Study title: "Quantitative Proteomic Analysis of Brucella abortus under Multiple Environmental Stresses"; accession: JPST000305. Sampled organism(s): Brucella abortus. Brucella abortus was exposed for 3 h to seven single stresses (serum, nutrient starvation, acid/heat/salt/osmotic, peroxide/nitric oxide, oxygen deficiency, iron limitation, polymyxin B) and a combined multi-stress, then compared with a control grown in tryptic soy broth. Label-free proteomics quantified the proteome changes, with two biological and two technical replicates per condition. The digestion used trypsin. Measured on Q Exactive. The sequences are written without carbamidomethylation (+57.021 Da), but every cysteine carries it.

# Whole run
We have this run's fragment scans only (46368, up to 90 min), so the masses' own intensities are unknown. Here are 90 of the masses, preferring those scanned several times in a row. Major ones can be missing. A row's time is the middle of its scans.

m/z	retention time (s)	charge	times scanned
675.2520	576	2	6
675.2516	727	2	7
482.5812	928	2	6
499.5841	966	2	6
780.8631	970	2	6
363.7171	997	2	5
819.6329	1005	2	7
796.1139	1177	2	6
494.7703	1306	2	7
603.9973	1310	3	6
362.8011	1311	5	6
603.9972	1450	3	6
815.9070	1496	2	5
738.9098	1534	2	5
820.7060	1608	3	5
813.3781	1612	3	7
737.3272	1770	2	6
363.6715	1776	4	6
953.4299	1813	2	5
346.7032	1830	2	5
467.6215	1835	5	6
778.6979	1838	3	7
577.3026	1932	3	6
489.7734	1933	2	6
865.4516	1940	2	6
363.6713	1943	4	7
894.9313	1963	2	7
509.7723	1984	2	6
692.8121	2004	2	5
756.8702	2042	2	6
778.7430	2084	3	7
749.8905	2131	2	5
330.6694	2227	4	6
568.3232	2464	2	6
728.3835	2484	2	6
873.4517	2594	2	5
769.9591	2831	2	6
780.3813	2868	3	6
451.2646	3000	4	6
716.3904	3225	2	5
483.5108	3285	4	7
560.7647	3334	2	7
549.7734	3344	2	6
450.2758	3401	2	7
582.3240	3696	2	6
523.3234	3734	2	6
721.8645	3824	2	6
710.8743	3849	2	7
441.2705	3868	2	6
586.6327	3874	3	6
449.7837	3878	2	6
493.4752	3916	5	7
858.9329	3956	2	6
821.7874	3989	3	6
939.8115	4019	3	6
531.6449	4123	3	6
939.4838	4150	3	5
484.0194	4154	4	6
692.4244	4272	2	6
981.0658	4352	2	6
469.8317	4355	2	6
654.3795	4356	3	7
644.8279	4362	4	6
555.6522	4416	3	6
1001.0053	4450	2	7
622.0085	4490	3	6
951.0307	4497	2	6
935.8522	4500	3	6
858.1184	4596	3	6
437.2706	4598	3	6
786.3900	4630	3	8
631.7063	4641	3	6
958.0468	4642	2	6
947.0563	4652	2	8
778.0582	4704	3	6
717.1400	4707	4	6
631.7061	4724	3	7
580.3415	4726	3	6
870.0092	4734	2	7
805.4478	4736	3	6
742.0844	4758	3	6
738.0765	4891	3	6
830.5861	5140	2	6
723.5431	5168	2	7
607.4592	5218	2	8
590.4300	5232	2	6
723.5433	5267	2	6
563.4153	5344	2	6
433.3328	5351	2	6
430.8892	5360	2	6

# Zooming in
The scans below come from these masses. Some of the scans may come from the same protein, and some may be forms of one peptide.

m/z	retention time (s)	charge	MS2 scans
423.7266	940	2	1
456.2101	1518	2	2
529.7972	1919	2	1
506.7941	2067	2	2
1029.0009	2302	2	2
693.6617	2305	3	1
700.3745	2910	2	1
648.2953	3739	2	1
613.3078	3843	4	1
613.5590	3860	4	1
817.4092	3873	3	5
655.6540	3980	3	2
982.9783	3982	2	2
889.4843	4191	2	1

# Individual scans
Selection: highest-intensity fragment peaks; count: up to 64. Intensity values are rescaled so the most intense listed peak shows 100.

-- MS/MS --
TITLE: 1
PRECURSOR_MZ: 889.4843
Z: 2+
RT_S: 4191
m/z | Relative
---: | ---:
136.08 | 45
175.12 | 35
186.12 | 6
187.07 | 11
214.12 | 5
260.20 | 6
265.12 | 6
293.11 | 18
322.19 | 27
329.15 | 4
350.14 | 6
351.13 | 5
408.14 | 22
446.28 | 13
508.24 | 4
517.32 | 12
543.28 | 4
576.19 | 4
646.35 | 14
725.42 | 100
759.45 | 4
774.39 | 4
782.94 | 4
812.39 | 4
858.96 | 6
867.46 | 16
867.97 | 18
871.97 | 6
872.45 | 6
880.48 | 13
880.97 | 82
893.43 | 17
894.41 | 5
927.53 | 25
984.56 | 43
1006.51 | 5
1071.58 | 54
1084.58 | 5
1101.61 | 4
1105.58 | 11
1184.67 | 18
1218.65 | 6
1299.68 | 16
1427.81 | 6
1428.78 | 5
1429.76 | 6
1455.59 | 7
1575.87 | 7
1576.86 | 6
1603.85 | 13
Peak identities: none
Peptide call: no peptide assigned
Some peaks fit a peptide that may have been co-isolated: GEYEDLSGPAIEAWLK (2+, m/z 889.44): b2 187.07, y2 260.20, b3 350.14, y3 446.28, y4 517.32, y5 646.35, y8 927.53, y10 1071.58, y11 1184.67

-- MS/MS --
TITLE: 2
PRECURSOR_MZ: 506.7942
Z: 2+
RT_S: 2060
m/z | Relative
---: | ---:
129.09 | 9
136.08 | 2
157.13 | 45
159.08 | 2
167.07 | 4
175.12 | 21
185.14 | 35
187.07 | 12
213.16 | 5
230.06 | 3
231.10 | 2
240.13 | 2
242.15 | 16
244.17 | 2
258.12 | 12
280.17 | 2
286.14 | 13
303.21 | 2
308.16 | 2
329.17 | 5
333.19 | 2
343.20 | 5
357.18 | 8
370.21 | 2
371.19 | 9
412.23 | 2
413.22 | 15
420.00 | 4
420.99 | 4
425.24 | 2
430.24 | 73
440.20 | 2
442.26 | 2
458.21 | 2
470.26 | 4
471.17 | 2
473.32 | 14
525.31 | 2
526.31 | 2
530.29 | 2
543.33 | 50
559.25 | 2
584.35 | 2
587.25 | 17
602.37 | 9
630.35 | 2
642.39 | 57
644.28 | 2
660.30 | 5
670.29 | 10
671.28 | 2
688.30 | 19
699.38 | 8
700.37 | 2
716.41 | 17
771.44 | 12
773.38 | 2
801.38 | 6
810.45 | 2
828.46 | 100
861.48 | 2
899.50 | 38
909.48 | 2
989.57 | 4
Peak identities:
175.12 y1 +R
333.19 y3 +SA
430.24 y4 +P
543.33 y5 +L
642.39 y6 +V
771.44 y7 +E
828.46 y8 +G
899.50 y9 +A
242.15 b3 +LAG
371.19 b4 +E
470.26 b5 +V
412.23 y4-H2O
413.22 y4-NH3
525.31 y5-H2O
810.45 y8-H2O
157.13 a2
343.20 a4
159.08 int SA
187.07 int GE
213.16 int VL
357.18 int AGEV
Peptide call: LAGEVLPSAR, probable

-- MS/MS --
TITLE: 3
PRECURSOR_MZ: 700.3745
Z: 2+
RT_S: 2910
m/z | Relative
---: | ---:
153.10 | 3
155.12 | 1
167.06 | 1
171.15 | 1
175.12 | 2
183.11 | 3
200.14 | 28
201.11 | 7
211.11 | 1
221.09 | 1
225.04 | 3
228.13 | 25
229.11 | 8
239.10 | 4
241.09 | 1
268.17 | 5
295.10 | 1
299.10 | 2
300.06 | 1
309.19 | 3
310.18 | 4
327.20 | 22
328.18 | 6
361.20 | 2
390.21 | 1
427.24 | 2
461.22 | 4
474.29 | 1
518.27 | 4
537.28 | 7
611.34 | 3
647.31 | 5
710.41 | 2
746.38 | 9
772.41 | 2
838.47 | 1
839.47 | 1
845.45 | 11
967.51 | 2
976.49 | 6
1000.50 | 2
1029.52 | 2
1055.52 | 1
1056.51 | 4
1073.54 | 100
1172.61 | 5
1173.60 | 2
Peak identities:
175.12 y1 +R
390.21 y3 +TN
518.27 y4 +Q
647.31 y5 +E
746.38 y6 +V
845.45 y7 +V
976.49 y8 +M
1073.54 y9 +P
537.28 y9^2+
1172.61 y10 +V
228.13 b2 +NL
327.20 b3 +V
1056.51 y9-NH3
211.11 b2-NH3
309.19 b3-H2O
310.18 b3-NH3
200.14 a2
427.24 int VPMV
Peptide call: NLVPMVVEQTNR, confident

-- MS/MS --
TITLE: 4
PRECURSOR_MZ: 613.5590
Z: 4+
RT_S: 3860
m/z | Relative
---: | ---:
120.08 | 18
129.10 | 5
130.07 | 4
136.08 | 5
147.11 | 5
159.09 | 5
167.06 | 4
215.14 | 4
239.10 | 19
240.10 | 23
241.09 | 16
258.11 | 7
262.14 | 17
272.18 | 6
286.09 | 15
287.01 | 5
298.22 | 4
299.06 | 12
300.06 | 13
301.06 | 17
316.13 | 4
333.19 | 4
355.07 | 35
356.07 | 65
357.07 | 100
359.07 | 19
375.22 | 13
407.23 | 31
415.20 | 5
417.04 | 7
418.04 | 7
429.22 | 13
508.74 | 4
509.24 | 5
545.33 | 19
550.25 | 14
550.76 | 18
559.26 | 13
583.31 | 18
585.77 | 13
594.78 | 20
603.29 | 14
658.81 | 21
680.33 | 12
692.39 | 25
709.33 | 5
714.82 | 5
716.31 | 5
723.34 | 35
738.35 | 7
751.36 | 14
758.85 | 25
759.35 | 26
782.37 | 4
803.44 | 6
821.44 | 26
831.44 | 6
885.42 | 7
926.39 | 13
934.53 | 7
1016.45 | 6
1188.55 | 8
Peak identities:
147.11 y1 +K
262.14 y2 +D
375.22 y3 +I
545.33 y5 +GL
692.39 y6 +F
821.44 y7 +E
934.53 y8 +L
215.14 b2 +TL
738.35 b6
885.42 b7 +F
508.74 b8^2+ +M
559.26 b9^2+ +T
1188.55 b10 +A
594.78 b10^2+
658.81 b11^2+ +Q
723.34 b12^2+ +E
758.85 b13^2+ +A
129.10 y1-H2O
803.44 y7-H2O
550.25 b9-H2O^2+
585.77 b10-H2O^2+
714.82 b12-NH3^2+
120.08 immonium F
509.24 b8^2+ M+1
550.76 b9-H2O^2+ M+1
759.35 b13^2+ M+1
Peptide call: TLDRDHFMTAQEALEFGLIDK via the M+1 peak, confident

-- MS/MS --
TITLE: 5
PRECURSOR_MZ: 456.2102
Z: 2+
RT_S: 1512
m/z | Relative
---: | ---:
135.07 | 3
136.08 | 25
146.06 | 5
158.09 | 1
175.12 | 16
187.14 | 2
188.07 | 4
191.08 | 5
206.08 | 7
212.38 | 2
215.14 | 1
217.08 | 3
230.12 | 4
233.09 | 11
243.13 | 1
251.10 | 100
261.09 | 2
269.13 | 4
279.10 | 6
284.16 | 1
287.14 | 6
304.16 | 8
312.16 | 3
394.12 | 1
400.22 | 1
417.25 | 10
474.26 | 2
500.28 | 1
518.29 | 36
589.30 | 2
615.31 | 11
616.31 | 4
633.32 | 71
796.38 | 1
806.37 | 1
Peak identities:
175.12 y1 +R
304.16 y2 +E
417.25 y3 +I
518.29 y4 +T
633.32 y5 +D
796.38 y6 +Y
279.10 b2 +DY
394.12 b3 +D
158.09 y1-NH3
287.14 y2-NH3
400.22 y3-NH3
500.28 y4-H2O
615.31 y5-H2O
261.09 b2-H2O
251.10 a2
187.14 int TI-CO
215.14 int TI
217.08 int DT
243.13 int IE
136.08 immonium Y
Peptide call: DYDTIER, confident

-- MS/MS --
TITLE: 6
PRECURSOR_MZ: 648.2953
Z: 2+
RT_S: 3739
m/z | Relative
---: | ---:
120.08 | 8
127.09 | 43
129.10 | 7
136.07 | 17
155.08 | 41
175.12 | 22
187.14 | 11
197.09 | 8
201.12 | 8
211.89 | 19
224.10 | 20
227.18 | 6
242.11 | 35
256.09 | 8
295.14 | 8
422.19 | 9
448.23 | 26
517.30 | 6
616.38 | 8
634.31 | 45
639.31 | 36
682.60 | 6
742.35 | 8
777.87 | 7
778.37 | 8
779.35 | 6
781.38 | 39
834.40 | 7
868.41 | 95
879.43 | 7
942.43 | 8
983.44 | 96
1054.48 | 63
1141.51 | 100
Peak identities:
175.12 y1 +R
448.23 y3 +SW
634.31 y4 +W
781.38 y5 +F
868.41 y6 +S
983.44 y7 +D
1054.48 y8 +A
1141.51 y9 +S
155.08 b2 +GP
242.11 b3 +S
224.10 b3-H2O
295.14 b4-H2O
127.09 a2
120.08 immonium F
Peptide call: GPSADSFWSWR, confident

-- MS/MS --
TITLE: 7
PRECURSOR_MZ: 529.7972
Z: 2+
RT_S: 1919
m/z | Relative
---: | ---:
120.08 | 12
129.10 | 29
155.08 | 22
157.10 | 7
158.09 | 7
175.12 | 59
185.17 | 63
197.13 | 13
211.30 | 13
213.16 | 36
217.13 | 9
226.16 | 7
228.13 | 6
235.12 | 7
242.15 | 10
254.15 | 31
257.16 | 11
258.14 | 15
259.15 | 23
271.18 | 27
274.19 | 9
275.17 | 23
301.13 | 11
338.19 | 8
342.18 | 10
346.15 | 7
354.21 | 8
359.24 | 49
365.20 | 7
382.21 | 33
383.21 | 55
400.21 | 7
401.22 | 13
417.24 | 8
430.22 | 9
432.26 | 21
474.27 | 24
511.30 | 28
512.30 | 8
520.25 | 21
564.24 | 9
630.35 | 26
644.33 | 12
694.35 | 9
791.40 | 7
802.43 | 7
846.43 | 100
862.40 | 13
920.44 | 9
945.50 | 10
Peak identities:
175.12 y1 +R
274.19 y2 +V
846.43 y8
213.16 b2 +VL
158.09 y1-NH3
257.16 y2-NH3
354.21 y3-NH3
185.17 a2
Peptide call: VLGTSETPVR, unlikely

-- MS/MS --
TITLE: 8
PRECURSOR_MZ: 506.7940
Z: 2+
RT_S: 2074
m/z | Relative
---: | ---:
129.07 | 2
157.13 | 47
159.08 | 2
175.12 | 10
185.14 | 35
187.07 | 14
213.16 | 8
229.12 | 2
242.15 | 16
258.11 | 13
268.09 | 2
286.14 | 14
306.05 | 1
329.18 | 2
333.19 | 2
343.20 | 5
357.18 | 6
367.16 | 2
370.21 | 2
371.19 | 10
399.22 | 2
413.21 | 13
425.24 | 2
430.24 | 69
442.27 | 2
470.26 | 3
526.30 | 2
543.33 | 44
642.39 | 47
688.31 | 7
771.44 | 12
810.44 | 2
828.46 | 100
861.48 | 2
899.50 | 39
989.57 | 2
Same precursor as scan 2 and at about the same time. The peaks in common include that scan's y1, y3, y4, y5, y6, y7, y8 and y9.
Peak identities:
175.12 y1 +R
333.19 y3 +SA
430.24 y4 +P
543.33 y5 +L
642.39 y6 +V
771.44 y7 +E
828.46 y8 +G
899.50 y9 +A
242.15 b3 +LAG
371.19 b4 +E
470.26 b5 +V
413.21 y4-NH3
526.30 y5-NH3
810.44 y8-H2O
157.13 a2
343.20 a4
442.27 a5
129.07 int AG
159.08 int SA
187.07 int GE
213.16 int VL
229.12 int EV
258.11 int AGE
286.14 int GEV
357.18 int AGEV
399.22 int GEVL
Peptide call: LAGEVLPSAR, probable

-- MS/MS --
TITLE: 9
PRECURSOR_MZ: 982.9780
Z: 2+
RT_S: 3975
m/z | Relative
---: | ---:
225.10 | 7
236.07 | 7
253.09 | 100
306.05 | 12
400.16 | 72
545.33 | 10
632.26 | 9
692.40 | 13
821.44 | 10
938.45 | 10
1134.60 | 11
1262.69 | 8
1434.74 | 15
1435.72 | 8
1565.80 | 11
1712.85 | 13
Peak identities:
545.33 y5
692.40 y6 +F
821.44 y7 +E
1134.60 y10 +EAL
1434.74 y13 +TAQ
1565.80 y14 +M
1712.85 y15 +F
253.09 b2 +DH
400.16 b3 +F
632.26 b5 +MT
225.10 a2
Peptide call: DHFMTAQEALEFGLIDK, confident

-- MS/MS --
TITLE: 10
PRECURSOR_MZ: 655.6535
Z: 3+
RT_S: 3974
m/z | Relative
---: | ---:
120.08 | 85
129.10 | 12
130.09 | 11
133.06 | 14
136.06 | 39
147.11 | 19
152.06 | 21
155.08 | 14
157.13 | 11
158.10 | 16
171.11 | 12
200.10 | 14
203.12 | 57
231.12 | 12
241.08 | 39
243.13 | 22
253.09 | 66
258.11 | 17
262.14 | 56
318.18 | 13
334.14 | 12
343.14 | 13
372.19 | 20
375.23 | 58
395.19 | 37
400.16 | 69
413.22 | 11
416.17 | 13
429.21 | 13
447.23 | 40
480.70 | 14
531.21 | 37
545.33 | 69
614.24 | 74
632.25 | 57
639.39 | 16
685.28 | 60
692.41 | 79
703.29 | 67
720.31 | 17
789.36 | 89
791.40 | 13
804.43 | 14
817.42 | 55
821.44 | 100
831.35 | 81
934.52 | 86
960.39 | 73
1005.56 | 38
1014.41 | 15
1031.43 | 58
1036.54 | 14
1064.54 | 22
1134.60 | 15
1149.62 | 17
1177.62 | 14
Same neutral mass as scan 9, in a different charge state and at about the same time. Recurring here: scan 9's b2, b3, b5, y5, y6, y7 and y10.
Peak identities:
147.11 y1 +K
262.14 y2 +D
375.23 y3 +I
545.33 y5 +GL
692.41 y6 +F
821.44 y7 +E
934.52 y8 +L
1005.56 y9 +A
1134.60 y10 +E
253.09 b2 +DH
400.16 b3 +F
531.21 b4 +M
632.25 b5 +T
703.29 b6 +A
831.35 b7 +Q
416.17 b7^2+
960.39 b8 +E
480.70 b8^2+
1031.43 b9 +A
129.10 y1-H2O
130.09 y1-NH3
804.43 y7-NH3
614.24 b5-H2O
685.28 b6-H2O
343.14 b6-H2O^2+
1014.41 b9-NH3
171.11 int GL
200.10 int AQ
243.13 int LE
258.11 int QE
318.18 int FGL
334.14 int EFG
120.08 immonium F
Peptide call: DHFMTAQEALEFGLIDK, confident

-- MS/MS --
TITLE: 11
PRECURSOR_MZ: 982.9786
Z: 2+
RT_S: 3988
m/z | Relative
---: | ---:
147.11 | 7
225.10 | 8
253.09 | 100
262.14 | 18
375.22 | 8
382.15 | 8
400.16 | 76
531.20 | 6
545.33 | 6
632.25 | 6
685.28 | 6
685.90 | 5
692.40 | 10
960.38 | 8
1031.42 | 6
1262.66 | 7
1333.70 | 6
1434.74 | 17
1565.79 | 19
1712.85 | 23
The same precursor as scan 9 and at about the same time. Recurring here: that scan's b2, b3, b5, y5, y6, y13, y14 and y15.
Peak identities:
147.11 y1 +K
262.14 y2 +D
375.22 y3 +I
545.33 y5 +GL
692.40 y6 +F
1262.66 y11
1333.70 y12 +A
1434.74 y13 +T
1565.79 y14 +M
1712.85 y15 +F
253.09 b2 +DH
400.16 b3 +F
531.20 b4 +M
632.25 b5 +T
960.38 b8 +AQE
1031.42 b9 +A
382.15 b3-H2O
685.28 b6-H2O
225.10 a2
Peptide call: DHFMTAQEALEFGLIDK, confident

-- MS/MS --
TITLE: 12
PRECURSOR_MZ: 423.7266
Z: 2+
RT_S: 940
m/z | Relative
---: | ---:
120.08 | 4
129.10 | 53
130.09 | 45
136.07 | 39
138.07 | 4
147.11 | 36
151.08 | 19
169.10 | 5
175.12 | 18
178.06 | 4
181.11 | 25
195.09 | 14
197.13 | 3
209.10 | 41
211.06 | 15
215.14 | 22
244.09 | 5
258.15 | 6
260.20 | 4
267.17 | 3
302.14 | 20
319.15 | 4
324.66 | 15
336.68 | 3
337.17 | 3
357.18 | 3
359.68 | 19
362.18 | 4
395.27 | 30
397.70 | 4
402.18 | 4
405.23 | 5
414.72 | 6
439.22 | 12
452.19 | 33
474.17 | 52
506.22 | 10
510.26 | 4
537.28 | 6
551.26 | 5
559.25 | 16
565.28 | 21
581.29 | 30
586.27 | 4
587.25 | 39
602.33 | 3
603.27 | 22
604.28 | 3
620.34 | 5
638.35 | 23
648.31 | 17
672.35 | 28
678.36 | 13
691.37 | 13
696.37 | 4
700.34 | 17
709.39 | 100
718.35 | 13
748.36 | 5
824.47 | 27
Peak identities:
147.11 y1 +K
260.20 y2 +I
638.35 y5 +QD[+21.9819]I
709.39 y6 +A
209.10 b2 +HA
474.17 b4 +QD[+21.9819]
587.25 b5 +I
700.34 b6 +I
130.09 y1-NH3
620.34 y5-H2O
691.37 y6-H2O
319.15 b3-H2O
181.11 a2
672.35 a6
414.72 p-H2O^2+
Peptide call: HAQDIIK, carrying a sodium ion in place of a proton (+21.982 Da) at an undetermined site, probable

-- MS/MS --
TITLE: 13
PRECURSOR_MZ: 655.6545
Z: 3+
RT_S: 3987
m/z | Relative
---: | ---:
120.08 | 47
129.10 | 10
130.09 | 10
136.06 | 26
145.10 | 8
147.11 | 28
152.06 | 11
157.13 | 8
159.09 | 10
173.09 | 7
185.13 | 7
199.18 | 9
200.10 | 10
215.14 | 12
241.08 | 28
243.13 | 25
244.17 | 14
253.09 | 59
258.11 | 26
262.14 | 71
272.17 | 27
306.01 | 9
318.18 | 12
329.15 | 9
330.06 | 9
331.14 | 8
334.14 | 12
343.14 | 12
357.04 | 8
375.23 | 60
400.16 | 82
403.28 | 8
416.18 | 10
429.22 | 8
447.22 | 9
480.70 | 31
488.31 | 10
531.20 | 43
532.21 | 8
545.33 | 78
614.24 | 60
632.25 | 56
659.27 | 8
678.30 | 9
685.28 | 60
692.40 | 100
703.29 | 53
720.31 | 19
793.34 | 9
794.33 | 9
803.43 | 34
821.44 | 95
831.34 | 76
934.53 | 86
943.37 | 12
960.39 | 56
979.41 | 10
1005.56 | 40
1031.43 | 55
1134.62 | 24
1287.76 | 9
The same neutral mass as scan 9, at another charge and at about the same time. Shared peaks include scan 9's b2, b3, b5, y5, y6, y7 and y10.
Peak identities:
147.11 y1 +K
262.14 y2 +D
375.23 y3 +I
488.31 y4 +L
545.33 y5 +G
692.40 y6 +F
821.44 y7 +E
934.53 y8 +L
1005.56 y9 +A
1134.62 y10 +E
253.09 b2 +DH
400.16 b3 +F
531.20 b4 +M
632.25 b5 +T
703.29 b6 +A
831.34 b7 +Q
416.18 b7^2+
960.39 b8 +E
480.70 b8^2+
1031.43 b9 +A
129.10 y1-H2O
130.09 y1-NH3
803.43 y7-H2O
614.24 b5-H2O
685.28 b6-H2O
343.14 b6-H2O^2+
943.37 b8-NH3
145.10 int TA-CO
157.13 int AL-CO
173.09 int TA
185.13 int AL
200.10 int AQ
215.14 int LE-CO
243.13 int LE
258.11 int QE
318.18 int FGL
329.15 int AQE
334.14 int EFG
447.22 int LEFG
120.08 immonium F
Peptide call: DHFMTAQEALEFGLIDK, confident

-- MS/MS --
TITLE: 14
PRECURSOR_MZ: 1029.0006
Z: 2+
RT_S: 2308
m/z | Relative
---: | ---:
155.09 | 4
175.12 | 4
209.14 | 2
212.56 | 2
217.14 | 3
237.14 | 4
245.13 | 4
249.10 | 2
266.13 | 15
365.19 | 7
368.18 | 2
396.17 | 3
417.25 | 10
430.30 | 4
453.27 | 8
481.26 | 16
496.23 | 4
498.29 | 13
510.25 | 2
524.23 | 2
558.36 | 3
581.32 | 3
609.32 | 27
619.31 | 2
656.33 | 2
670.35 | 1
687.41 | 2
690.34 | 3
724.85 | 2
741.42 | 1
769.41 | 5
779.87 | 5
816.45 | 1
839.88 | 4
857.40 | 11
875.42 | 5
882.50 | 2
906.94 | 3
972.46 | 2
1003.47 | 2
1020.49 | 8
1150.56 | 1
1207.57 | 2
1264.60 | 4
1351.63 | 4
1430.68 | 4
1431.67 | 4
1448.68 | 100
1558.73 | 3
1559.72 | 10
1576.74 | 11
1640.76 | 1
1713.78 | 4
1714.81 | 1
Peak identities:
175.12 y1 +R
417.25 y3 +IE
619.31 y5 +SD
690.34 y6 +A
875.42 y8 +GQ
1003.47 y9 +Q
1150.56 y10 +F
1207.57 y11 +G
1264.60 y12 +G
1351.63 y13 +S
1448.68 y14 +P
724.85 y14^2+
1576.74 y15 +Q
857.40 y16^2+ +H
906.94 y17^2+ +V
972.46 y18^2+ +M
245.13 b2 +IM
481.26 b4 +VH
609.32 b5 +Q
1640.76 b16
1430.68 y14-H2O
1431.67 y14-NH3
1558.73 y15-H2O
1559.72 y15-NH3
779.87 y15-H2O^2+
217.14 a2
453.27 a4
581.32 a5
1020.49 p-NH3^2+
209.14 int VH-CO
237.14 int VH
266.13 int HQ
365.19 int VHQ
368.18 int MVH
496.23 int MVHQ
Peptide call: IMVHQPSGGFQGQASDIER, confident

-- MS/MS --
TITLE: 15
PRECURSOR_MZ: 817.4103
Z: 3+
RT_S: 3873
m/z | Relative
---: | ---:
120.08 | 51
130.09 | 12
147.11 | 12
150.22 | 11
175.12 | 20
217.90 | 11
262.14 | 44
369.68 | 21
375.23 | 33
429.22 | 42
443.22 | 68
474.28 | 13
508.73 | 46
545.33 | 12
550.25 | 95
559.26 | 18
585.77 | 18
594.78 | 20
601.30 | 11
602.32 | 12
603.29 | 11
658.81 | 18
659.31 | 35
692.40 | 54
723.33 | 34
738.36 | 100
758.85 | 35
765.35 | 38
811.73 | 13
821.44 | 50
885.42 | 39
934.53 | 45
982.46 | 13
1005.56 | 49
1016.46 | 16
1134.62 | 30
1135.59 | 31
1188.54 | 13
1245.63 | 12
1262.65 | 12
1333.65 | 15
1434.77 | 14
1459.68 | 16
Relative to scan 11, the neutral mass is about 485.27 Da heavier. The peaks in common include that scan's y1, y2, y3, y5, y6 and y11. Moved by the same mass: that scan's b2 to 738.36 (b6 here), b3 to 885.42 (b7 here), b4 to 1016.46 (b8 here).
Peak identities:
147.11 y1 +K
262.14 y2 +D
375.23 y3 +I
545.33 y5 +GL
692.40 y6 +F
821.44 y7 +E
934.53 y8 +L
1005.56 y9 +A
1134.62 y10 +E
1262.65 y11 +Q
1434.77 y13 +TA
601.30 b5
738.36 b6 +H
369.68 b6^2+
885.42 b7 +F
443.22 b7^2+
1016.46 b8 +M
508.73 b8^2+
559.26 b9^2+ +T
1188.54 b10 +A
594.78 b10^2+
658.81 b11^2+ +Q
723.33 b12^2+ +E
758.85 b13^2+ +A
130.09 y1-NH3
1245.63 y11-NH3
550.25 b9-H2O^2+
585.77 b10-H2O^2+
811.73 p-NH3^3+
120.08 immonium F
Peptide call: TLDRDHFMTAQEALEFGLIDK, confident

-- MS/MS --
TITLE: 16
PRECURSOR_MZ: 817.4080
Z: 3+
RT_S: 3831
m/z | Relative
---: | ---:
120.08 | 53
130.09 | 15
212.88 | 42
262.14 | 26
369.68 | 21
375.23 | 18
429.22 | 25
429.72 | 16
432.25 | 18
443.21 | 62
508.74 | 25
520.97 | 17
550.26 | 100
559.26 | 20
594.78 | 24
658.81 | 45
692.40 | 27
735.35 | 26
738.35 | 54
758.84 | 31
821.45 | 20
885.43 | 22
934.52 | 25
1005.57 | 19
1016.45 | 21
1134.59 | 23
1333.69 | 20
The same precursor as scan 15. Recurring here: that scan's b11^2+, b13^2+, y2, y3, y6, y7, y8 and y9.
Peak identities:
262.14 y2 +DK
375.23 y3 +I
692.40 y6 +FGL
821.45 y7 +E
934.52 y8 +L
1005.57 y9 +A
1134.59 y10 +E
1333.69 y12 +AQ
738.35 b6
369.68 b6^2+
885.43 b7 +F
443.21 b7^2+
1016.45 b8 +M
508.74 b8^2+
559.26 b9^2+ +T
594.78 b10^2+ +A
658.81 b11^2+ +Q
758.84 b13^2+ +EA
130.09 y1-NH3
550.26 b9-H2O^2+
120.08 immonium F
Peptide call: TLDRDHFMTAQEALEFGLIDK, confident

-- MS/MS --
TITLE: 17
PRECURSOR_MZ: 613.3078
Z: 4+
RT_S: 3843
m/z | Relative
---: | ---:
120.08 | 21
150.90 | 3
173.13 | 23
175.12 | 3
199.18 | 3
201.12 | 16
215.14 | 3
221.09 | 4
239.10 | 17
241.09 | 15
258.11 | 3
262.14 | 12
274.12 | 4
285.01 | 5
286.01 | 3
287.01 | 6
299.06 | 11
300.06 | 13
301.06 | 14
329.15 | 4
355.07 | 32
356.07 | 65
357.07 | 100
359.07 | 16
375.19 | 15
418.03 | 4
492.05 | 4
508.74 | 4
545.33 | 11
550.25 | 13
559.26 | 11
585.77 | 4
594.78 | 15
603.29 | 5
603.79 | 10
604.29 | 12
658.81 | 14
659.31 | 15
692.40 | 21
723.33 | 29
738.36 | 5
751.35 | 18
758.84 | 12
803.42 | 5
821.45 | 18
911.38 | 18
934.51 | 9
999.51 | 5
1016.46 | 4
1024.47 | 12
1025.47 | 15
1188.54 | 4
Same neutral mass as scan 16, in a different charge state and at about the same time. The peaks in common include scan 16's b9^2+, b10^2+, b11^2+, b13^2+, y2, y6, y7 and y8.
Peak identities:
262.14 y2 +DK
545.33 y5 +GLI
692.40 y6 +F
821.45 y7 +E
934.51 y8 +L
215.14 b2 +TL
738.36 b6
1016.46 b8 +FM
508.74 b8^2+
559.26 b9^2+ +T
1188.54 b10 +A
594.78 b10^2+
658.81 b11^2+ +Q
723.33 b12^2+ +E
758.84 b13^2+ +A
803.42 y7-H2O
550.25 b9-H2O^2+
585.77 b10-H2O^2+
329.15 int AQE
120.08 immonium F
659.31 b11^2+ M+1
Peptide call: TLDRDHFMTAQEALEFGLIDK, confident

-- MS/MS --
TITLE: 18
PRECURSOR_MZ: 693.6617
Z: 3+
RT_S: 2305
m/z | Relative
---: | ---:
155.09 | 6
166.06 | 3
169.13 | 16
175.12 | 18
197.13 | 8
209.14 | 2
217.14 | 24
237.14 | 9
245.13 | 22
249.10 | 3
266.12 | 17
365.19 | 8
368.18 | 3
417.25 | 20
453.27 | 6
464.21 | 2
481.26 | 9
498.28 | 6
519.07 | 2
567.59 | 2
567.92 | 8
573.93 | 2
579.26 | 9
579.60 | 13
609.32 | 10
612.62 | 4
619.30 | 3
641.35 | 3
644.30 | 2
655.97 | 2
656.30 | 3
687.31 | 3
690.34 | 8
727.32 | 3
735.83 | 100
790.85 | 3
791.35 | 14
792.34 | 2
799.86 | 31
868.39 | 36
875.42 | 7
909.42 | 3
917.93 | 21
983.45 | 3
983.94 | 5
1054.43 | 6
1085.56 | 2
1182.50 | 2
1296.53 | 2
Peak identities: none
Peptide call: unidentified

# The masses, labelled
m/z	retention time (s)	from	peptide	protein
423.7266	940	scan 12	HAQDIIK with a sodium ion in place of a proton (+21.982 Da); the site is not settled	clpP
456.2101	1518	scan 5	DYDTIER	clpP
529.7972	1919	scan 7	VLGTSETPVR (only a guess)	Hypothetical transcriptional regulator (F8WJR1), if the peptide is right
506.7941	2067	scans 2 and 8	LAGEVLPSAR	-
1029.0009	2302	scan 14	IMVHQPSGGFQGQASDIER	clpP
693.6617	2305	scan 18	no label	-
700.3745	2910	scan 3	NLVPMVVEQTNR	clpP
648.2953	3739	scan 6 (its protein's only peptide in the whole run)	GPSADSFWSWR	Atz/Trz family protein (Q579E6) (rests on one peptide)
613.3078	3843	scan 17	TLDRDHFMTAQEALEFGLIDK	clpP
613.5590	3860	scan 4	TLDRDHFMTAQEALEFGLIDK via the M+1 peak	clpP
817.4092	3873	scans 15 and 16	TLDRDHFMTAQEALEFGLIDK	clpP
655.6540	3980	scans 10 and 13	DHFMTAQEALEFGLIDK	clpP
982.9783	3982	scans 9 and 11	DHFMTAQEALEFGLIDK	clpP
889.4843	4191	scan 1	no label	-

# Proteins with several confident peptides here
- Scans 3, 4, 5, 9, 10, 11, 12, 13, 14, 15, 16 and 17: 6 peptides of ATP-dependent Clp protease proteolytic subunit (clpP, Q9L7X6). These scans cover residues 10-21, 128-153 and 169-196 of its 209 residues.